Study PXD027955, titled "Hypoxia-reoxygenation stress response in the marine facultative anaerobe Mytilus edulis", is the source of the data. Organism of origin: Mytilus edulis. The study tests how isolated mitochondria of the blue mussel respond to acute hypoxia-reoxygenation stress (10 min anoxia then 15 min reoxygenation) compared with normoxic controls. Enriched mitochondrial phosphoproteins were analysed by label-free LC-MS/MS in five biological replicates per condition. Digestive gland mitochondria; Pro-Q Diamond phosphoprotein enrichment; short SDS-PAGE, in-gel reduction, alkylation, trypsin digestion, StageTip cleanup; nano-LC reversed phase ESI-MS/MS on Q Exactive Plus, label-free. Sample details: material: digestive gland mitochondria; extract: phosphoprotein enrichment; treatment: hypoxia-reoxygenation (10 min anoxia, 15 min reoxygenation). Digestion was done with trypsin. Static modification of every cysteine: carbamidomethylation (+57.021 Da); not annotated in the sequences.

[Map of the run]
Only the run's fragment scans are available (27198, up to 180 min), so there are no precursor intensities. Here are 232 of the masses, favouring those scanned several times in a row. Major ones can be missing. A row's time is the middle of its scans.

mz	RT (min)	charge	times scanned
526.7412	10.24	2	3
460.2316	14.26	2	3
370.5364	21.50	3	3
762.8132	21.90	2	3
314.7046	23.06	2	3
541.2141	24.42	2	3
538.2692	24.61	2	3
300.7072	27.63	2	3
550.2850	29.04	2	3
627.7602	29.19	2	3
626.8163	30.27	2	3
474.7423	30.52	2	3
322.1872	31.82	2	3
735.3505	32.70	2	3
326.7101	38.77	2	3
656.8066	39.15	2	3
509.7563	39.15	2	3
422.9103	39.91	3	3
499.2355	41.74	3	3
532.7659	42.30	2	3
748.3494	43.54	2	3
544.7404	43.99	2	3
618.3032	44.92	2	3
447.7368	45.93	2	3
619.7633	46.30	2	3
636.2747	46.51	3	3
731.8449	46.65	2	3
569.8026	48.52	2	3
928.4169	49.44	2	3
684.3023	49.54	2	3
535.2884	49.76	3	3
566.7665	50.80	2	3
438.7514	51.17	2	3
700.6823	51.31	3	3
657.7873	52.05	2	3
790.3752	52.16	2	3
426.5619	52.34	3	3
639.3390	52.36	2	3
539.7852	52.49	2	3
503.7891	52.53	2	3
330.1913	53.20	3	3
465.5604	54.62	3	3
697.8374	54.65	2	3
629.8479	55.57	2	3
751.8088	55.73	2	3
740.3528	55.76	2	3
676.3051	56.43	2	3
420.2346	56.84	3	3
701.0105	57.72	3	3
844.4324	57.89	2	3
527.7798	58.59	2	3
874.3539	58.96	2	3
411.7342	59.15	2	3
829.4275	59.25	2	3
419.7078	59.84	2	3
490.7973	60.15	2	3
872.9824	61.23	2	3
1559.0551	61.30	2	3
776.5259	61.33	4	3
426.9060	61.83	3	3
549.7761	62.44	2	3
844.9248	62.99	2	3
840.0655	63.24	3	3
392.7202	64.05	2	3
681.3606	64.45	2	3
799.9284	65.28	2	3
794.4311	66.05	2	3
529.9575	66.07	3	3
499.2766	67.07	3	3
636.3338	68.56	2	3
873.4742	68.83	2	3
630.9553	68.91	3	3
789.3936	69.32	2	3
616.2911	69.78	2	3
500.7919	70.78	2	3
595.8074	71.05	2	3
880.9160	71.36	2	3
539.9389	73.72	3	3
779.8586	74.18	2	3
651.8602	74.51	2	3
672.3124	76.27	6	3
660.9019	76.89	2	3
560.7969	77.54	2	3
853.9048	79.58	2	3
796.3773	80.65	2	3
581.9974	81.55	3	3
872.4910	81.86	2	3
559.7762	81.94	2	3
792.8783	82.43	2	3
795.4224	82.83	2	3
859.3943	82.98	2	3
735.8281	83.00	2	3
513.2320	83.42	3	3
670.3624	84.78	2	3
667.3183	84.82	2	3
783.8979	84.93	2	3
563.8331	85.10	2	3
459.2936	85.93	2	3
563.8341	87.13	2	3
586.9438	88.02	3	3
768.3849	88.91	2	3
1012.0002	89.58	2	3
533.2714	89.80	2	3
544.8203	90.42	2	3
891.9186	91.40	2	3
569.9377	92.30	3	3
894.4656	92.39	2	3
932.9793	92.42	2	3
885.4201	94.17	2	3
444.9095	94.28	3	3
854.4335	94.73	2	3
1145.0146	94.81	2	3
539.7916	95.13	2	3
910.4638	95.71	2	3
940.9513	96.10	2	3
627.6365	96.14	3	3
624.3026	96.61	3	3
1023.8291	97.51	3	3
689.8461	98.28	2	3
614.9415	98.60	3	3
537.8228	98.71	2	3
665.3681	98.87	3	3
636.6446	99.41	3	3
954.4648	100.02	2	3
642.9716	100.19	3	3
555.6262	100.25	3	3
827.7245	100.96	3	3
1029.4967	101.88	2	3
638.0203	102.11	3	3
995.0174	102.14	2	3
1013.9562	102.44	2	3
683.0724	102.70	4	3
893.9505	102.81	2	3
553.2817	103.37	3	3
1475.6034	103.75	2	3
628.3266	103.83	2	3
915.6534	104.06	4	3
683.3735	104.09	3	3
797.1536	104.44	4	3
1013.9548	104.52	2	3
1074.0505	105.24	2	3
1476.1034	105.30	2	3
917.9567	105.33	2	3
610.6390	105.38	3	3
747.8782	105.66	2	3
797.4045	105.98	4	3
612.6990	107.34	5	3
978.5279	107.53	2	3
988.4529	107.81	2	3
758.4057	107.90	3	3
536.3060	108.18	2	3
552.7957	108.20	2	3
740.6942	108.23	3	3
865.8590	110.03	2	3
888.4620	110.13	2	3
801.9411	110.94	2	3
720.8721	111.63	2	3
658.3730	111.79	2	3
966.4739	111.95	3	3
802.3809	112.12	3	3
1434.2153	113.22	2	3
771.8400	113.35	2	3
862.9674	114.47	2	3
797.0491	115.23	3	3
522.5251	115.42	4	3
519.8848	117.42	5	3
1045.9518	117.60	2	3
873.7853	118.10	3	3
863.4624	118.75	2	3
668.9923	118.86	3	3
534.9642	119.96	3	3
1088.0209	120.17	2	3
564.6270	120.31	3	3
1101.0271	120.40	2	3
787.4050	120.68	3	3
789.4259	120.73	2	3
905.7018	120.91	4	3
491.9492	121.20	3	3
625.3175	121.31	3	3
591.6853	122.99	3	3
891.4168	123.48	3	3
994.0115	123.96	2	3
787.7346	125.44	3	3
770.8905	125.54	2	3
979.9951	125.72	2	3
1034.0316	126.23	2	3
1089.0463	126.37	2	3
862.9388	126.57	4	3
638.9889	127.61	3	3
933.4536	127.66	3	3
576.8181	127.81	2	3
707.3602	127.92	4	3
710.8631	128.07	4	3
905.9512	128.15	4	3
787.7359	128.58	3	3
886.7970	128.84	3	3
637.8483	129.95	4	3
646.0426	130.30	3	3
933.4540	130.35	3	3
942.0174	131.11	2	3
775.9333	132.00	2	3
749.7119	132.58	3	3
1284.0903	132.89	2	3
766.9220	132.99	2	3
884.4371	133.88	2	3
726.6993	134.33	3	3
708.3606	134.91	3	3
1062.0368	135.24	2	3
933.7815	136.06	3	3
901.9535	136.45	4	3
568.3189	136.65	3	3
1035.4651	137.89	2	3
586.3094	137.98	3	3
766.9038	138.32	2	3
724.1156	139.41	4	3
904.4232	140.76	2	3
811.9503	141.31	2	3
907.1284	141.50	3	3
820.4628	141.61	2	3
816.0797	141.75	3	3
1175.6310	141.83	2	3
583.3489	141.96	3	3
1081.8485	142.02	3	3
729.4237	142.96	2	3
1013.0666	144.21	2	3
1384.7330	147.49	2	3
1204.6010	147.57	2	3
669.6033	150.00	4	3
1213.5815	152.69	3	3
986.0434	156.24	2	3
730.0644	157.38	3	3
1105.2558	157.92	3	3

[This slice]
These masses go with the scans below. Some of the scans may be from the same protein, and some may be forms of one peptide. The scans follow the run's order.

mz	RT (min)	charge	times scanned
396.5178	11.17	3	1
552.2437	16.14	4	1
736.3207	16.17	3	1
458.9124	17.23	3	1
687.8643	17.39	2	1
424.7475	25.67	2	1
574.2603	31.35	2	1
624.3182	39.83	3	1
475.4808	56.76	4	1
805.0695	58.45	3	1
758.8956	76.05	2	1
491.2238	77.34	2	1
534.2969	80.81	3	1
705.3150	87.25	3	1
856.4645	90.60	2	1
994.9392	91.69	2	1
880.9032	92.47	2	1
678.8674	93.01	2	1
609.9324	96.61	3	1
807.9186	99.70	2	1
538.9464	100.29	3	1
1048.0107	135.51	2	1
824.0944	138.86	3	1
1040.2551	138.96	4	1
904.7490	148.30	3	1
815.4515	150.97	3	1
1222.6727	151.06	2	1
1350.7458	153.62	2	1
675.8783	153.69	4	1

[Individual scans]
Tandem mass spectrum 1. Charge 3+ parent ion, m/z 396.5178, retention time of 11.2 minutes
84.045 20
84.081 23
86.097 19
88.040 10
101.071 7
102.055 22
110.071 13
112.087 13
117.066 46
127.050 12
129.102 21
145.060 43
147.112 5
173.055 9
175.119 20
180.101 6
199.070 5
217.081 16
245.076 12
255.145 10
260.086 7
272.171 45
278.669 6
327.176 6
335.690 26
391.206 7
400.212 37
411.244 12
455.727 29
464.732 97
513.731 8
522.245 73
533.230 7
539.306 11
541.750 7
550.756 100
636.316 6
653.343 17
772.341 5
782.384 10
Hits:
  SGDEENQRPR, secure, 99%
Peak identities: 175.119 is y1 | 272.171 is y2 | 278.669 is y4²⁺ | 335.690 is y5²⁺ | 400.212 is y6²⁺ | 464.732 is y7²⁺ | 522.245 is y8²⁺ | 550.756 is y9²⁺ | 145.060 is b2 | 260.086 is b3 | 255.145 is y2-NH3 | 411.244 is y3-NH3 | 539.306 is y4-NH3 | 653.343 is y5-NH3 | 327.176 is y5-NH3²⁺ | 782.384 is y6-NH3 | 391.206 is y6-H2O²⁺ | 455.727 is y7-H2O²⁺ | 513.731 is y8-NH3²⁺ | 541.750 is y9-H2O²⁺ | 127.050 is b2-H2O | 117.066 is a2 | 173.055 is internal GD | 217.081 is internal DE-CO | 245.076 is internal DE | 84.045 is imm. E-H2O | 88.040 is imm. D | 101.071 is imm. Q | 102.055 is imm. E | 112.087 is imm. R-NH3

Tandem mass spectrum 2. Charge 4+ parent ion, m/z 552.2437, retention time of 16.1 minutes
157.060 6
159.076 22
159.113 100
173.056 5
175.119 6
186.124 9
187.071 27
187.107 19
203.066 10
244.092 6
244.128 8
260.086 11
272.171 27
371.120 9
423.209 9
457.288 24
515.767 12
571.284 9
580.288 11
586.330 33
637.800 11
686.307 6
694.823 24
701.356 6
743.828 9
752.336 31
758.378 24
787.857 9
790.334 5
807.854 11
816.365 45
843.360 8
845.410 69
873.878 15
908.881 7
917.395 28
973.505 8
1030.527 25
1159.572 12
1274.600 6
Hits:
  SVGESDGADNDEGKSGDEGKPR, secure, 99%
Peak identities: 175.119 is y1 | 272.171 is y2 | 457.288 is y4 | 586.330 is y5 | 701.356 is y6 | 758.378 is y7 | 845.410 is y8 | 423.209 is y8²⁺ | 973.505 is y9 | 1030.527 is y10 | 515.767 is y10²⁺ | 1159.572 is y11 | 580.288 is y11²⁺ | 1274.600 is y12 | 637.800 is y12²⁺ | 694.823 is y13²⁺ | 752.336 is y14²⁺ | 787.857 is y15²⁺ | 816.365 is y16²⁺ | 873.878 is y17²⁺ | 917.395 is y18²⁺ | 187.107 is b2 | 244.128 is b3 | 571.284 is y11-H2O²⁺ | 686.307 is y13-NH3²⁺ | 743.828 is y14-NH3²⁺ | 807.854 is y16-NH3²⁺ | 908.881 is y18-NH3²⁺ | 159.113 is a2 | 159.076 is internal GE-CO | 173.056 is internal DG | 186.124 is internal GK | 187.071 is internal GE | 203.066 is internal SD | 244.092 is internal DGA | 260.086 is internal SDG

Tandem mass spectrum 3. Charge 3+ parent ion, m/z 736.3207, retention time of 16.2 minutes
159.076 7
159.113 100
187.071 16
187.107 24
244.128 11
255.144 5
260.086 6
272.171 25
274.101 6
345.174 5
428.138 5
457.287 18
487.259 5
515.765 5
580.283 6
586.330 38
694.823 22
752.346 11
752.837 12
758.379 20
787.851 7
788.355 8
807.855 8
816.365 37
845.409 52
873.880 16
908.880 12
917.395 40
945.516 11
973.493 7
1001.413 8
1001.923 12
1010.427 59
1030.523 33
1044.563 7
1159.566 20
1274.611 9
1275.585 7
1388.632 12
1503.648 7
Hits:
  SVGESDGADNDEGKSGDEGKPR picked at isotope +1, secure, 99%
Peak identities: 272.171 is y2 | 457.287 is y4 | 586.330 is y5 | 758.379 is y7 | 845.409 is y8 | 973.493 is y9 | 487.259 is y9²⁺ | 1030.523 is y10 | 515.765 is y10²⁺ | 1159.566 is y11 | 580.283 is y11²⁺ | 1274.611 is y12 | 1388.632 is y13 | 694.823 is y13²⁺ | 1503.648 is y14 | 752.346 is y14²⁺ | 787.851 is y15²⁺ | 816.365 is y16²⁺ | 873.880 is y17²⁺ | 917.395 is y18²⁺ | 1010.427 is y20²⁺ | 187.107 is b2 | 244.128 is b3 | 255.144 is y2-NH3 | 807.855 is y16-NH3²⁺ | 908.880 is y18-NH3²⁺ | 1001.413 is y20-H2O²⁺ | 1001.923 is y20-NH3²⁺ | 159.113 is a2 | 159.076 is internal GE-CO | 187.071 is internal GE | 260.086 is internal SDG | 274.101 is internal GES | 788.355 is y15²⁺ isotope

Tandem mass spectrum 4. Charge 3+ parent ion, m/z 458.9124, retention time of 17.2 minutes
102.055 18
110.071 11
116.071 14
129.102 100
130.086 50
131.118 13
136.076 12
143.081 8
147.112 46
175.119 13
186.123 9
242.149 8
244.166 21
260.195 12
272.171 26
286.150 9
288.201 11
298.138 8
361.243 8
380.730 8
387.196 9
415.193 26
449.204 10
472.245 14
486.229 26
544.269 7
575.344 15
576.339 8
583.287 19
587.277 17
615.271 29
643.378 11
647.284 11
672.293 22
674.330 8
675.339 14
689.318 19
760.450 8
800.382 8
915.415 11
Hits:
  REEAEGKDVTLK, secure, 99%
Peak identities: 147.112 is y1 | 260.195 is y2 | 361.243 is y3 | 575.344 is y5 | 760.450 is y7 | 380.730 is y7²⁺ | 286.150 is b2 | 415.193 is b3 | 486.229 is b4 | 615.271 is b5 | 672.293 is b6 | 800.382 is b7 | 915.415 is b8 | 129.102 is y1-H2O | 130.086 is y1-NH3 | 449.204 is b8-H2O²⁺ | 387.196 is a3 | 587.277 is a5 | 186.123 is internal GK | 102.055 is imm. E

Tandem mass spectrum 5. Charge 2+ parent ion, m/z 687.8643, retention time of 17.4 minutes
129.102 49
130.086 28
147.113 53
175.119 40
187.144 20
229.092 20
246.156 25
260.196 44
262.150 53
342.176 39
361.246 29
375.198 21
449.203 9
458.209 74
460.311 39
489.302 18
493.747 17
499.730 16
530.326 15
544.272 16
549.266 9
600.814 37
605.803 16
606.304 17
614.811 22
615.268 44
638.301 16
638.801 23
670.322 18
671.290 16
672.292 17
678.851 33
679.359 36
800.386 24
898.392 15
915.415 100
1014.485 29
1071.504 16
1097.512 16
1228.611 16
Same neutral mass as scan 4, at another charge and at about the same time. Recurring here: that scan's b5, b6, b7, b8, y1, y2 and y3.
Hits:
  REEAEGKDVTLK, secure, 99%
Peak identities: 147.113 is y1 | 260.196 is y2 | 361.246 is y3 | 460.311 is y4 | 615.268 is b5 | 672.292 is b6 | 800.386 is b7 | 915.415 is b8 | 458.209 is b8²⁺ | 1014.485 is b9 | 1228.611 is b11 | 614.811 is b11²⁺ | 129.102 is y1-H2O | 130.086 is y1-NH3 | 898.392 is b8-NH3 | 449.203 is b8-H2O²⁺ | 1097.512 is b10-H2O | 549.266 is b10-H2O²⁺ | 605.803 is b11-H2O²⁺ | 678.851 is parent-H2O²⁺ | 606.304 is b11-H2O²⁺ isotope | 679.359 is parent-H2O²⁺ isotope

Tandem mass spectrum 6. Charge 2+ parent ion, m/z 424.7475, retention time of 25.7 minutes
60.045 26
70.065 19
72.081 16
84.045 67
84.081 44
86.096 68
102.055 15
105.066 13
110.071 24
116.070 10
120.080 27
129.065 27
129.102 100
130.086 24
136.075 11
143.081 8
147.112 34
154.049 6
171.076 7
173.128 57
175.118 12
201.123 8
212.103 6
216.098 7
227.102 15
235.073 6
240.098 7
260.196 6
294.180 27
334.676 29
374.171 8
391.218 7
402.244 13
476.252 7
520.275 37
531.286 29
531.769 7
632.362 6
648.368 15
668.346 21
Hits: no peptide assigned

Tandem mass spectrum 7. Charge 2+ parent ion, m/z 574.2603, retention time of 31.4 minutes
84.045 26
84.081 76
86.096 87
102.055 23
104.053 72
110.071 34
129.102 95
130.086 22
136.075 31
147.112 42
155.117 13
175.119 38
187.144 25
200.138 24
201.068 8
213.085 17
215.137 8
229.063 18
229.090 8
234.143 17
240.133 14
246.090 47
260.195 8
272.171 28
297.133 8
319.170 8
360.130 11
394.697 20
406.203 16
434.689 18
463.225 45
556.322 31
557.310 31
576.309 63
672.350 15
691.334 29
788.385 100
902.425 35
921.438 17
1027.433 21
Hits:
  MNNPDLGSGSR, secure, 99%
Peak identities: 175.119 is y1 | 319.170 is y3 | 406.203 is y4 | 463.225 is y5 | 576.309 is y6 | 691.334 is y7 | 788.385 is y8 | 394.697 is y8²⁺ | 902.425 is y9 | 246.090 is b2 | 360.130 is b3 | 229.063 is b2-NH3 | 213.085 is internal PD | 229.090 is internal NN | 86.096 is imm. L/I | 104.053 is imm. M

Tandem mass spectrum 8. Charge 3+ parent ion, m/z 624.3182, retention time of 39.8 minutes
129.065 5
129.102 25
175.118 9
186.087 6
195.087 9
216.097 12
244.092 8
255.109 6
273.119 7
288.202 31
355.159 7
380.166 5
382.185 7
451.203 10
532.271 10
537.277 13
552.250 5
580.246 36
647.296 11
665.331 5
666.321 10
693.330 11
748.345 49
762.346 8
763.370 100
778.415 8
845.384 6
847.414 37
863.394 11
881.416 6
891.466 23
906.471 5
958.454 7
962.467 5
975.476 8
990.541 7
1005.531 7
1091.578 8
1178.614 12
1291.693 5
Hits:
  HGANAEISTVKPEQYAR, secure, 99%
Peak identities: 175.118 is y1 | 537.277 is y4 | 666.321 is y5 | 763.370 is y6 | 382.185 is y6²⁺ | 891.466 is y7 | 990.541 is y8 | 1091.578 is y9 | 1178.614 is y10 | 1291.693 is y11 | 195.087 is b2 | 380.166 is b4 | 451.203 is b5 | 580.246 is b6 | 693.330 is b7 | 881.416 is b9 | 762.346 is b8-H2O | 863.394 is b9-H2O | 962.467 is b10-H2O | 552.250 is a6 | 665.331 is a7 | 129.065 is internal GA | 186.087 is internal AN | 355.159 is internal PEQ

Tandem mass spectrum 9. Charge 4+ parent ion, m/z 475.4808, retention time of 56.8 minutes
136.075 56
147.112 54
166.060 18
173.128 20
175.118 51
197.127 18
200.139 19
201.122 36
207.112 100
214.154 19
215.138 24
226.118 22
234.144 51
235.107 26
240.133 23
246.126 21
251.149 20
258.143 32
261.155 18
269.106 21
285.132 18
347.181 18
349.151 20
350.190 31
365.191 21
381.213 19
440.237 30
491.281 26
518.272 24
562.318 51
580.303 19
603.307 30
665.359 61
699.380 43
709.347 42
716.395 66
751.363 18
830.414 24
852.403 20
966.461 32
Hits:
  VNLHMQCSVMHASGLSK, probable, 90%
Peak identities: 147.112 is y1 | 234.144 is y2 | 491.281 is y5 | 562.318 is y6 | 699.380 is y7 | 350.190 is y7²⁺ | 830.414 is y8 | 240.133 is internal SGL-H2O | 258.143 is internal SGL | 365.191 is internal NLH

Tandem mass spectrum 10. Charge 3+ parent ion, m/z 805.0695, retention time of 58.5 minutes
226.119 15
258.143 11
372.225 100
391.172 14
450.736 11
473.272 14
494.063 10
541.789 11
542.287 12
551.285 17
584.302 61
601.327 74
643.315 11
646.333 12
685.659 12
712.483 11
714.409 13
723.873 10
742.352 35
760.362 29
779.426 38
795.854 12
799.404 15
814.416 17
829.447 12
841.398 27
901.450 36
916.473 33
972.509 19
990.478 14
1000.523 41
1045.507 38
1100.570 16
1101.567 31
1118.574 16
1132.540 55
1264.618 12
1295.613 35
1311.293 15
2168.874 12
Hits:
  QPPRPSPASVTYSESDIGATPQK, probable, 90%
Peak identities: 372.225 is y3 | 473.272 is y4 | 601.327 is y6 | 714.409 is y7 | 829.447 is y8 | 916.473 is y9 | 1045.507 is y10 | 1132.540 is y11 | 1295.613 is y12 | 226.119 is b2 | 1118.574 is b11 | 258.143 is y2-NH3 | 584.302 is y6-NH3 | 646.333 is b6-NH3 | 814.416 is b8-NH3 | 901.450 is b9-NH3 | 450.736 is b9-H2O²⁺ | 1000.523 is b10-NH3 | 1100.570 is b11-H2O | 1101.567 is b11-NH3 | 551.285 is b11-NH3²⁺ | 1264.618 is b12-NH3 | 841.398 is b16-H2O²⁺ | 799.404 is parent-NH3³⁺

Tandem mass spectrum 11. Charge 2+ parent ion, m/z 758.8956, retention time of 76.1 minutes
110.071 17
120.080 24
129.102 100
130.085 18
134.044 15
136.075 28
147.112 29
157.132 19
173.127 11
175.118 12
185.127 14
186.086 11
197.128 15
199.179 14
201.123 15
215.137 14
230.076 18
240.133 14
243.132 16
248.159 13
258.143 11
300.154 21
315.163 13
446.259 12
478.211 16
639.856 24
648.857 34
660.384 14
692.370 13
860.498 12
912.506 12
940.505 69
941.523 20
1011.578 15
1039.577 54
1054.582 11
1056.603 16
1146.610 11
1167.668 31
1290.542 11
Hits:
  LADLIREEVKESD, secure, 99%
Peak identities: 134.044 is y1 | 478.211 is y4 | 185.127 is b2 | 300.154 is b3 | 940.505 is b8 | 1039.577 is b9 | 1167.668 is b10 | 648.857 is b11²⁺ | 692.370 is b12²⁺ | 639.856 is b11-H2O²⁺ | 157.132 is a2 | 912.506 is a8 | 1011.578 is a9

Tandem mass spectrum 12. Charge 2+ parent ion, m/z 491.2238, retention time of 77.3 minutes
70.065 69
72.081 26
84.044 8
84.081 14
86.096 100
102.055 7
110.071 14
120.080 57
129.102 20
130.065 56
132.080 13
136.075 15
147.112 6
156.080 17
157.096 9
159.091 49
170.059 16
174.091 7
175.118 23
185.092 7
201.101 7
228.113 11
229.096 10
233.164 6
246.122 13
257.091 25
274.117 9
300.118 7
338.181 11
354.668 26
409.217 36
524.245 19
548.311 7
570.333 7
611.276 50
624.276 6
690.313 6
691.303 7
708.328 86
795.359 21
Hits:
  WSPSDFSR, secure, 99%
Peak identities: 175.118 is y1 | 409.217 is y3 | 524.245 is y4 | 611.276 is y5 | 708.328 is y6 | 354.668 is y6²⁺ | 795.359 is y7 | 274.117 is b2 | 690.313 is y6-H2O | 691.303 is y6-NH3 | 246.122 is a2 | 157.096 is internal SP-CO | 185.092 is internal SP | 300.118 is internal PSD | 70.065 is imm. P | 120.080 is imm. F | 159.091 is imm. W

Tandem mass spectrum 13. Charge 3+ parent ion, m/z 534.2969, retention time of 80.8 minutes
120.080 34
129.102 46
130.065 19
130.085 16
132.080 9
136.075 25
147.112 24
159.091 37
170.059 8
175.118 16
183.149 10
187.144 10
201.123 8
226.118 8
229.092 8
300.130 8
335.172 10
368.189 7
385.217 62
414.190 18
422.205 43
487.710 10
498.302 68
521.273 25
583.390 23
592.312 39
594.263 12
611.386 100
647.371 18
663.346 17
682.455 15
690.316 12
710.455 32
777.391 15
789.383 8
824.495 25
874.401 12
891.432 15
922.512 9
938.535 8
Hits:
  RLDILVNNAAVSGMK, secure, 99%
Peak identities: 147.112 is y1 | 335.172 is y3 | 422.205 is y4 | 521.273 is y5 | 592.312 is y6 | 663.346 is y7 | 777.391 is y8 | 891.432 is y9 | 385.217 is b3 | 498.302 is b4 | 611.386 is b5 | 710.455 is b6 | 824.495 is b7 | 938.535 is b8 | 129.102 is y1-H2O | 130.085 is y1-NH3 | 874.401 is y9-NH3 | 368.189 is b3-NH3 | 583.390 is a5 | 682.455 is a6 | 229.092 is internal NN | 300.130 is internal NNA

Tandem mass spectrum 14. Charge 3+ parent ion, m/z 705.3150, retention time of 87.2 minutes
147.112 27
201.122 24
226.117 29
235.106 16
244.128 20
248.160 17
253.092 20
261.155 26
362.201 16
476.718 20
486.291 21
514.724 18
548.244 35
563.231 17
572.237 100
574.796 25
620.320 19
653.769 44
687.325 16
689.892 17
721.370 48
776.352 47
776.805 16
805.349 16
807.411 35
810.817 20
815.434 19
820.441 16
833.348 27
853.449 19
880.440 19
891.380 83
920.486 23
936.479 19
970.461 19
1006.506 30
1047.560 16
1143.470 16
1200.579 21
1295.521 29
Hits:
  ERFDIDDHDYMNSLTNK picked at isotope +1, secure, 98%
Peak identities: 147.112 is y1 | 261.155 is y2 | 362.201 is y3 | 970.461 is y8 | 548.244 is b4 | 776.352 is b6 | 891.380 is b7 | 514.724 is b8²⁺ | 1143.470 is b9 | 572.237 is b9²⁺ | 653.769 is b10²⁺ | 244.128 is y2-NH3 | 563.231 is b9-H2O²⁺ | 810.817 is b13-H2O²⁺ | 201.122 is internal SL | 253.092 is internal DH

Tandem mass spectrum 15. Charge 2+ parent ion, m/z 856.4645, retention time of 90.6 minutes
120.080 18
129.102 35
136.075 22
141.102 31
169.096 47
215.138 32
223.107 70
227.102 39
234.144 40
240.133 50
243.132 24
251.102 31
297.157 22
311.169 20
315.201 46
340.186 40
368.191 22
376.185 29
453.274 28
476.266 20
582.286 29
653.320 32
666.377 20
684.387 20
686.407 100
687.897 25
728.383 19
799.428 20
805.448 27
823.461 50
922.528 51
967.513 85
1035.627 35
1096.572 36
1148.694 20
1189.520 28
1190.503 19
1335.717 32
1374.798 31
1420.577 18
Hits:
  SYSPELIVHPILESK, secure, 99%
Peak identities: 234.144 is y2 | 476.266 is y4 | 686.407 is y6 | 823.461 is y7 | 922.528 is y8 | 1035.627 is y9 | 1148.694 is y10 | 1374.798 is y12 | 687.897 is y12²⁺ | 251.102 is b2 | 129.102 is y1-H2O | 805.448 is y7-H2O | 666.377 is b12-H2O²⁺ | 223.107 is a2 | 340.186 is internal PEL | 136.075 is imm. Y

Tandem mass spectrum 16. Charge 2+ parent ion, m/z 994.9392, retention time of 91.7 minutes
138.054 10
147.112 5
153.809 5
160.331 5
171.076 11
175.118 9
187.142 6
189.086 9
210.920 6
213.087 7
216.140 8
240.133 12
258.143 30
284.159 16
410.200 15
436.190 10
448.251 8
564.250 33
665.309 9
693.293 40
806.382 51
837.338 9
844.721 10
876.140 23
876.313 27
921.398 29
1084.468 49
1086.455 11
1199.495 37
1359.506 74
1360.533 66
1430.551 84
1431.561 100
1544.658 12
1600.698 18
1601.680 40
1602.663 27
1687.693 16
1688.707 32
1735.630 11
Hits:
  STLSGLACDYDIEQCTR, secure, 99%
Peak identities: 175.118 is y1 | 436.190 is y3 | 564.250 is y4 | 693.293 is y5 | 806.382 is y6 | 921.398 is y7 | 1084.468 is y8 | 1199.495 is y9 | 1359.506 is y10 | 1430.551 is y11 | 1687.693 is y14 | 189.086 is b2 | 171.076 is b2-H2O | 284.159 is b3-H2O | 240.133 is internal LSG-H2O | 258.143 is internal LSG | 1431.561 is y11 isotope | 1688.707 is y14 isotope

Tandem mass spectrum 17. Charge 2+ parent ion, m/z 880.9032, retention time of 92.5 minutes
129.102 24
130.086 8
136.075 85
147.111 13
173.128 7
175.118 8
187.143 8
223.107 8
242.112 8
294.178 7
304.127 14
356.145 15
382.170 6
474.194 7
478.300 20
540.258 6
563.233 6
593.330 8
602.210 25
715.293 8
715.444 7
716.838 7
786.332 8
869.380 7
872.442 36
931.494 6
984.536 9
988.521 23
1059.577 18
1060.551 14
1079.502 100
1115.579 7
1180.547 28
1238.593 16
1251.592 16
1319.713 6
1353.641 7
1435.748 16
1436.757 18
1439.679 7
Hits:
  ASYSTATPEEMDLAFK, secure, 99%
Peak identities: 147.111 is y1 | 294.178 is y2 | 478.300 is y4 | 593.330 is y5 | 1079.502 is y9 | 540.258 is y9²⁺ | 1180.547 is y10 | 1251.592 is y11 | 1439.679 is y13 | 129.102 is y1-H2O | 130.086 is y1-NH3 | 304.127 is b3-H2O | 563.233 is b6-H2O | 356.145 is internal PEE | 602.210 is internal PEEMD | 715.293 is internal PEEMDL | 136.075 is imm. Y

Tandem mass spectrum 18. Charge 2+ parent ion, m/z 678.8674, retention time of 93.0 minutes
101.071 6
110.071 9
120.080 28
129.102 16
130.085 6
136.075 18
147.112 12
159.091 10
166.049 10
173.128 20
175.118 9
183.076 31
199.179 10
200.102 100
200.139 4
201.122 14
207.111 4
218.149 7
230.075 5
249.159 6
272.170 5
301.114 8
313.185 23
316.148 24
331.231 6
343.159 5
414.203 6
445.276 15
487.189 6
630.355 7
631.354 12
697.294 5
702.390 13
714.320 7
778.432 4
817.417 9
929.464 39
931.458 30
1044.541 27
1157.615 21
Hits:
  AQIINDAWNLAK, secure, 99%
Peak identities: 147.112 is y1 | 218.149 is y2 | 331.231 is y3 | 445.276 is y4 | 631.354 is y5 | 702.390 is y6 | 817.417 is y7 | 931.458 is y8 | 1044.541 is y9 | 1157.615 is y10 | 200.102 is b2 | 313.185 is b3 | 129.102 is y1-H2O | 130.085 is y1-NH3 | 200.139 is y2-H2O | 201.122 is y2-NH3 | 183.076 is b2-NH3 | 230.075 is internal ND | 301.114 is internal NDA | 343.159 is internal IND | 487.189 is internal NDAW | 101.071 is imm. Q | 159.091 is imm. W

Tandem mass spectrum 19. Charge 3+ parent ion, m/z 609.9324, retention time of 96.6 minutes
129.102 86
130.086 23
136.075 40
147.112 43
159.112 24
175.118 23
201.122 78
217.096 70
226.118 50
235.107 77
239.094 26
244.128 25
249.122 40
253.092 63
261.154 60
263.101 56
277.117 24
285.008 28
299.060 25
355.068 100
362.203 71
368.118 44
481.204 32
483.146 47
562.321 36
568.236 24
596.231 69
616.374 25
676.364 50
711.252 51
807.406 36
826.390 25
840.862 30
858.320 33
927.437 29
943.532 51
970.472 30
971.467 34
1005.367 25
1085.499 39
Hits:
  FDIDDHDYMNSLTNK, secure, 99%
Peak identities: 147.112 is y1 | 261.154 is y2 | 362.203 is y3 | 562.321 is y5 | 676.364 is y6 | 807.406 is y7 | 970.472 is y8 | 1085.499 is y9 | 840.862 is y14²⁺ | 263.101 is b2 | 858.320 is b7 | 129.102 is y1-H2O | 130.086 is y1-NH3 | 244.128 is y2-NH3 | 235.107 is a2 | 368.118 is internal DDH | 481.204 is internal IDDH | 483.146 is internal DDHD | 136.075 is imm. Y | 971.467 is y8 isotope

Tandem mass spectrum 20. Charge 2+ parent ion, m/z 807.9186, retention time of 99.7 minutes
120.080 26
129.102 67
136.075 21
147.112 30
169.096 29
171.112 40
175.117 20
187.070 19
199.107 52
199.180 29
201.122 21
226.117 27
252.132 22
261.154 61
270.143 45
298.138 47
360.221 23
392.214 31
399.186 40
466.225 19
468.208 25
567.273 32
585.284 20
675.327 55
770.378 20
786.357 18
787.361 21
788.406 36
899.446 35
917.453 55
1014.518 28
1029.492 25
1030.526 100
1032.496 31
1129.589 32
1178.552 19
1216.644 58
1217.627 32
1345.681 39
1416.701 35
Hits:
  TPAESVIELGEEVNK, probable, 90%
Peak identities: 147.112 is y1 | 261.154 is y2 | 360.221 is y3 | 675.327 is y6 | 788.406 is y7 | 917.453 is y8 | 1030.526 is y9 | 1129.589 is y10 | 1216.644 is y11 | 1345.681 is y12 | 1416.701 is y13 | 199.107 is b2 | 270.143 is b3 | 399.186 is b4 | 585.284 is b6 | 129.102 is y1-H2O | 899.446 is y8-H2O | 252.132 is b3-H2O | 468.208 is b5-H2O | 567.273 is b6-H2O | 171.112 is a2 | 169.096 is internal PA | 187.070 is internal GE | 298.138 is internal PAE

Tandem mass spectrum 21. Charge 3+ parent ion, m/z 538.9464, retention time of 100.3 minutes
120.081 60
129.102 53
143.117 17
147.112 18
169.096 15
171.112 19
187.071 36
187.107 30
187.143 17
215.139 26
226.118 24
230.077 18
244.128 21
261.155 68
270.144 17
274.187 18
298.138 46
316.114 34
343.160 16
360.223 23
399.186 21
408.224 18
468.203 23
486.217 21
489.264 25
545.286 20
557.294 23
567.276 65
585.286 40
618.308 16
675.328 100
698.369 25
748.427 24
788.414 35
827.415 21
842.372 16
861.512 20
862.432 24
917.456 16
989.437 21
Same neutral mass as scan 20, in a different charge state. Recurring here: that scan's b4, b6, y1, y2, y3, y6, y7 and y8.
Hits:
  TPAESVIELGEEVNK, secure, 98%
Peak identities: 147.112 is y1 | 261.155 is y2 | 360.223 is y3 | 489.264 is y4 | 618.308 is y5 | 675.328 is y6 | 788.414 is y7 | 917.456 is y8 | 270.144 is b3 | 399.186 is b4 | 486.217 is b5 | 585.286 is b6 | 698.369 is b7 | 827.415 is b8 | 129.102 is y1-H2O | 244.128 is y2-NH3 | 468.203 is b5-H2O | 567.276 is b6-H2O | 171.112 is a2 | 557.294 is a6 | 169.096 is internal PA | 187.071 is internal GE | 187.107 is internal SV | 298.138 is internal PAE | 316.114 is internal GEE | 343.160 is internal EVN

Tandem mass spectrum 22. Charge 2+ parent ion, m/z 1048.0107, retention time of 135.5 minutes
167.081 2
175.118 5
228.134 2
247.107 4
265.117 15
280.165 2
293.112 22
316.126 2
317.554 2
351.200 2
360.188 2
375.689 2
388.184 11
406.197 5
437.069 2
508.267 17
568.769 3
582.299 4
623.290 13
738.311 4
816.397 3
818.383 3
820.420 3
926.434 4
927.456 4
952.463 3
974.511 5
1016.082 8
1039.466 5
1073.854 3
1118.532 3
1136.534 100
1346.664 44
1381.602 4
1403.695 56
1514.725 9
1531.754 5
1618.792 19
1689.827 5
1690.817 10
Hits:
  EYIASQGPIPSTIDDFWR, secure, 99%
Peak identities: 175.118 is y1 | 508.267 is y3 | 623.290 is y4 | 738.311 is y5 | 952.463 is y7 | 1039.466 is y8 | 1136.534 is y9 | 568.769 is y9²⁺ | 1346.664 is y11 | 1403.695 is y12 | 1531.754 is y13 | 1618.792 is y14 | 1689.827 is y15 | 293.112 is b2 | 406.197 is b3 | 1118.532 is y9-H2O | 1514.725 is y13-NH3 | 388.184 is b3-H2O | 265.117 is a2 | 1690.817 is y15 isotope

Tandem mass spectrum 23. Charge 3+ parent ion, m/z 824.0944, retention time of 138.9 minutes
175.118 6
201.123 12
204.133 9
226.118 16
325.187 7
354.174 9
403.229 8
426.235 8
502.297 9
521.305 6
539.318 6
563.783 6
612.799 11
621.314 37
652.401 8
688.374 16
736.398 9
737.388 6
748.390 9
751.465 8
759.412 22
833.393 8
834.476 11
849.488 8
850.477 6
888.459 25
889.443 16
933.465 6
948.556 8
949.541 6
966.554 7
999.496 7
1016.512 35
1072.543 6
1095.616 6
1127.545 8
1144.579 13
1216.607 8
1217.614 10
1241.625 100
Hits:
  DLPTYKDNDFIRDEAVLFLGK picked at isotope +1, uncertain, 45%
  something unlisted, uncertain, 55%
Peak identities: 204.133 is y2 | 1072.543 is y18²⁺ | 833.393 is b7 | 201.123 is a2

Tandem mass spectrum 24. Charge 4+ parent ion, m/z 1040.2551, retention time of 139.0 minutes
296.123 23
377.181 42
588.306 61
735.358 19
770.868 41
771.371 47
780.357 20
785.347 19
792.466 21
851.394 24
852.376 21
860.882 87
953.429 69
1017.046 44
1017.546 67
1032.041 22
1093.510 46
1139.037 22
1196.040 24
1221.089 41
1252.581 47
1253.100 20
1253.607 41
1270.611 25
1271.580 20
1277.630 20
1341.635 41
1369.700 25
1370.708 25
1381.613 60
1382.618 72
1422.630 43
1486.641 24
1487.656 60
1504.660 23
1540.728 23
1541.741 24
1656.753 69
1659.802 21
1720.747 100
Hits:
  AAAYALETGDHGLAQAIIDGANISLPHGTLM[Oxidation]DSYDELGNR picked at isotope +1, probable, 90%
Peak identities: 588.306 is y5 | 953.429 is y8 | 1486.641 is y13 | 1720.747 is y15 | 860.882 is y15²⁺ | 1196.040 is y22²⁺ | 1252.581 is y23²⁺ | 377.181 is b4 | 1341.635 is b14 | 1540.728 is b16 | 770.868 is b16²⁺ | 1656.753 is y15-CH4SO | 771.371 is b16²⁺ isotope | 1487.656 is y13 isotope | 1541.741 is b16 isotope

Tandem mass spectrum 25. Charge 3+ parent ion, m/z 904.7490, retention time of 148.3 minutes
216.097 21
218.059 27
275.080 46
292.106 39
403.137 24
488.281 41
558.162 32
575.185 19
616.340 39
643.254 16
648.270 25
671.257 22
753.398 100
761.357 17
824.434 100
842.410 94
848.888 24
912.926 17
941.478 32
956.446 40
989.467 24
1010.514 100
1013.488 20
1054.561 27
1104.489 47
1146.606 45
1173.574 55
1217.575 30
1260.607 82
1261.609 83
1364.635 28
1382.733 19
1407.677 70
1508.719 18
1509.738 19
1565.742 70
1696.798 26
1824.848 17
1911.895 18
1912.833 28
Hits:
  CGGQGDLLSGAMGTFSYWAHQAIER, secure, 99%
Peak identities: 488.281 is y4 | 616.340 is y5 | 753.398 is y6 | 824.434 is y7 | 1010.514 is y8 | 1173.574 is y9 | 1260.607 is y10 | 1407.677 is y11 | 1508.719 is y12 | 1565.742 is y13 | 1696.798 is y14 | 848.888 is y14²⁺ | 1824.848 is y16 | 912.926 is y16²⁺ | 956.446 is y17²⁺ | 218.059 is b2 | 275.080 is b3 | 403.137 is b4 | 575.185 is b6 | 558.162 is b6-NH3 | 216.097 is internal SGA | 1261.609 is y10 isotope

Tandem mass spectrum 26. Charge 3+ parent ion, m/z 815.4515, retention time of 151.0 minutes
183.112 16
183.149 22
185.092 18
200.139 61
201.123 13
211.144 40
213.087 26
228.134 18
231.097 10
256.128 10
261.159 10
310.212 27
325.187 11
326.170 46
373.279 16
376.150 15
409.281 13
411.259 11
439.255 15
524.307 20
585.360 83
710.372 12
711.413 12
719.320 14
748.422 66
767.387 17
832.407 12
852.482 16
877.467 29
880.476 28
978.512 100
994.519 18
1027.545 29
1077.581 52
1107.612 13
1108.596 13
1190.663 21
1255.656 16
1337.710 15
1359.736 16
Hits:
  NLPLVVDADGLFLVTEYPDLIK, secure, 99%
Peak identities: 373.279 is y3 | 585.360 is y5 | 748.422 is y6 | 877.467 is y7 | 978.512 is y8 | 1077.581 is y9 | 1190.663 is y10 | 228.134 is b2 | 325.187 is b3 | 994.519 is b10 | 1107.612 is b11 | 200.139 is a2 | 183.112 is internal VT-H2O | 183.149 is internal LP-CO | 185.092 is internal PD-CO | 201.123 is internal VT | 211.144 is internal LP | 213.087 is internal PD | 231.097 is internal TE | 261.159 is internal LF | 310.212 is internal PLV | 326.170 is internal PDL | 376.150 is internal YPD | 409.281 is internal PLVV | 439.255 is internal PDLI | 524.307 is internal PLVVD

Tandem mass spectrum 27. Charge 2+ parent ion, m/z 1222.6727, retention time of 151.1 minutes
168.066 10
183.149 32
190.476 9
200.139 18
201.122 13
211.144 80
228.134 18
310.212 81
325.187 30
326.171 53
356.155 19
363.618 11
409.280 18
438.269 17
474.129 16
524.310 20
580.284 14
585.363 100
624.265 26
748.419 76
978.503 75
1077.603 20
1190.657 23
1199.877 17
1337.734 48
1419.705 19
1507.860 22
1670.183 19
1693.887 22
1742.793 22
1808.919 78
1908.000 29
The same neutral mass as scan 26, in a different charge state and at about the same time. Recurring here: that scan's b2, b3, y5, y6, y8, y9 and y10.
Hits:
  NLPLVVDADGLFLVTEYPDLIK, secure, 99%
Peak identities: 585.363 is y5 | 748.419 is y6 | 978.503 is y8 | 1077.603 is y9 | 1190.657 is y10 | 1337.734 is y11 | 1507.860 is y13 | 1693.887 is y15 | 1808.919 is y16 | 1908.000 is y17 | 228.134 is b2 | 325.187 is b3 | 438.269 is b4 | 200.139 is a2 | 183.149 is internal LP-CO | 201.122 is internal VT | 211.144 is internal LP | 310.212 is internal PLV | 326.171 is internal PDL | 409.280 is internal PLVV | 524.310 is internal PLVVD

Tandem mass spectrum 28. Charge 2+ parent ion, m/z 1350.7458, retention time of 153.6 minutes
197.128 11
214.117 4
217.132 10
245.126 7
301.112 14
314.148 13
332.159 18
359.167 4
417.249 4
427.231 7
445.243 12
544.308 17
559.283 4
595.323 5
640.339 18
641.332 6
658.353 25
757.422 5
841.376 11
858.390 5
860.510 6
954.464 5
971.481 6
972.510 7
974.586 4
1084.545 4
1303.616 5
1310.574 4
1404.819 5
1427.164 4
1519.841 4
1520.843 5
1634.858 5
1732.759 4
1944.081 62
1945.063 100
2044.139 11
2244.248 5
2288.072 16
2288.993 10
Hits:
  VNPFSLVPVLNDDGFILTESVAILK, probable, 90%
Peak identities: 860.510 is y8 | 1634.858 is y15 | 1944.081 is y18 | 214.117 is b2 | 658.353 is b6 | 757.422 is b7 | 640.339 is b6-H2O | 641.332 is b6-NH3 | 314.148 is internal PFS-H2O | 332.159 is internal PFS | 359.167 is internal NPF | 445.243 is internal PFSL | 544.308 is internal PFSLV

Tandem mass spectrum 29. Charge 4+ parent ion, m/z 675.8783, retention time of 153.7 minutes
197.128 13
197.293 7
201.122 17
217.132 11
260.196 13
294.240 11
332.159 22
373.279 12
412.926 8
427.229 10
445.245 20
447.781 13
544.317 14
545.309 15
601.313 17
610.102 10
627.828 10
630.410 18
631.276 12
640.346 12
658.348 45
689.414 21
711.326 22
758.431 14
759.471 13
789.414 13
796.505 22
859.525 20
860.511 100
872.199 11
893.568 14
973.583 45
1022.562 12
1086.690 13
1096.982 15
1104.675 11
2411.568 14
Hits:
  VNPFSLVPVLNDDGFILTESVAILK, probable, 90%
Peak identities: 260.196 is y2 | 373.279 is y3 | 630.410 is y6 | 759.471 is y7 | 860.511 is y8 | 973.583 is y9 | 1086.690 is y10 | 658.348 is b6 | 640.346 is b6-H2O | 197.128 is internal VP | 201.122 is internal SL | 332.159 is internal PFS | 445.245 is internal PFSL

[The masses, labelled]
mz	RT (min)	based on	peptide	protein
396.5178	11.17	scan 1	SGDEENQRPR	Methenyltetrahydrofolate synthase domain-containing protein (A0A8S3SCC6)
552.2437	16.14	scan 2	SVGESDGADNDEGKSGDEGKPR	Methenyltetrahydrofolate synthase domain-containing protein (A0A8S3SCC6)
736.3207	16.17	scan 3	SVGESDGADNDEGKSGDEGKPR picked at isotope +1	Methenyltetrahydrofolate synthase domain-containing protein (A0A8S3SCC6)
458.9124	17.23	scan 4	REEAEGKDVTLK	Methenyltetrahydrofolate synthase domain-containing protein (A0A8S3SCC6)
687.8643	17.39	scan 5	REEAEGKDVTLK	Methenyltetrahydrofolate synthase domain-containing protein (A0A8S3SCC6)
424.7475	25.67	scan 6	unknown	-
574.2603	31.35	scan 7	MNNPDLGSGSR	ANPEP (A0A8S3PNA1)
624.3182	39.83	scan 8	HGANAEISTVKPEQYAR	1-phosphatidylinositol-5-phosphate 4-kinase (A0A8S3UTM7)
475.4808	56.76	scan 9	VNLHMQCSVMHASGLSK	Kynurenine/alpha-aminoadipate aminotransferase, mitochondrial (A0A8S3RZ12)
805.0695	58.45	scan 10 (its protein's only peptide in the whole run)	QPPRPSPASVTYSESDIGATPQK	SDK (A0A8S3UF27) (rests on one peptide)
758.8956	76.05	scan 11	LADLIREEVKESD	Kynurenine/alpha-aminoadipate aminotransferase, mitochondrial (A0A8S3RZ12)
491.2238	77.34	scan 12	WSPSDFSR	Kynurenine/alpha-aminoadipate aminotransferase, mitochondrial (A0A8S3RZ12)
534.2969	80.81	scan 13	RLDILVNNAAVSGMK	Retinol dehydrogenase 11,Dehydrogenase/reductase SDR family member 13,Retinol dehydrogenase 12,Retinol dehydrogenase 13,Retinol dehydrogenase 14 (A0A8S3R934)
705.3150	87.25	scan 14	ERFDIDDHDYMNSLTNK picked at isotope +1	1-phosphatidylinositol-5-phosphate 4-kinase (A0A8S3UTM7)
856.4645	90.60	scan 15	SYSPELIVHPILESK	ATP-dependent (S)-NAD(P)H-hydrate dehydratase (A0A8S3RT37)
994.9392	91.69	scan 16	STLSGLACDYDIEQCTR	ANPEP (A0A8S3PNA1)
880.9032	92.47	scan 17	ASYSTATPEEMDLAFK	Kynurenine/alpha-aminoadipate aminotransferase, mitochondrial (A0A8S3RZ12)
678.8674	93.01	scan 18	AQIINDAWNLAK	ANPEP (A0A8S3PNA1)
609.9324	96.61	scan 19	FDIDDHDYMNSLTNK	1-phosphatidylinositol-5-phosphate 4-kinase (A0A8S3UTM7)
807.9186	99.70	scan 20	TPAESVIELGEEVNK	Methenyltetrahydrofolate synthase domain-containing protein (A0A8S3SCC6)
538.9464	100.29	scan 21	TPAESVIELGEEVNK	Methenyltetrahydrofolate synthase domain-containing protein (A0A8S3SCC6)
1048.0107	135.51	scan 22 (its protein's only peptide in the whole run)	EYIASQGPIPSTIDDFWR	Protein-tyrosine-phosphatase (A0A8S3TI27) (rests on one peptide)
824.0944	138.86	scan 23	DLPTYKDNDFIRDEAVLFLGK picked at isotope +1 (only a guess)	1-phosphatidylinositol-5-phosphate 4-kinase (A0A8S3UTM7), if the peptide is right
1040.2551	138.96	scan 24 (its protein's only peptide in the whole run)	AAAYALETGDHGLAQAIIDGANISLPHGTLM[Oxidation]DSYDELGNR picked at isotope +1	Ubiquitin domain-containing protein 1,Ubiquitin domain-containing protein 2 (A0A8S3V4E0) (rests on one peptide)
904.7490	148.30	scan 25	CGGQGDLLSGAMGTFSYWAHQAIER	ATP-dependent (S)-NAD(P)H-hydrate dehydratase (A0A8S3RT37)
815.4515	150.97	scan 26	NLPLVVDADGLFLVTEYPDLIK	ATP-dependent (S)-NAD(P)H-hydrate dehydratase (A0A8S3RT37)
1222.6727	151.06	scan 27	NLPLVVDADGLFLVTEYPDLIK	ATP-dependent (S)-NAD(P)H-hydrate dehydratase (A0A8S3RT37)
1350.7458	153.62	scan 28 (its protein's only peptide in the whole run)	VNPFSLVPVLNDDGFILTESVAILK	GST (A0A8S3QBD4) (rests on one peptide)
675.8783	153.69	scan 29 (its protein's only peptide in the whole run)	VNPFSLVPVLNDDGFILTESVAILK	GST (A0A8S3QBD4) (rests on one peptide)

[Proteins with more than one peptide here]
- Scans 1, 2, 3, 4, 5, 20 and 21: 4 peptides of Methenyltetrahydrofolate synthase domain-containing protein (MEDL_30568, A0A8S3SCC6). These scans cover residues 5-19, 254-265, 333-342 and 379-400 of its 542 residues.
- Scans 7, 16 and 18: 3 peptides of ANPEP (MEDL_617, A0A8S3PNA1). These scans cover residues 79-89, 717-728 and 807-823 of its 1053 residues.
- Scans 8, 14 and 19: 3 peptides of 1-phosphatidylinositol-5-phosphate 4-kinase (MEDL_59302, A0A8S3UTM7). These scans cover residues 92-108 and 397-413 of its 424 residues. Scan 23 may belong here too.
- Scans 9, 11, 12 and 17: 4 peptides of Kynurenine/alpha-aminoadipate aminotransferase, mitochondrial (MEDL_25957, A0A8S3RZ12). These scans cover residues 178-185, 284-300, 399-414 and 416-428 of its 428 residues.
- Scans 15, 25, 26 and 27: 3 peptides of ATP-dependent (S)-NAD(P)H-hydrate dehydratase (MEDL_22262, A0A8S3RT37). These scans cover residues 104-118, 162-183 and 257-281 of its 338 residues.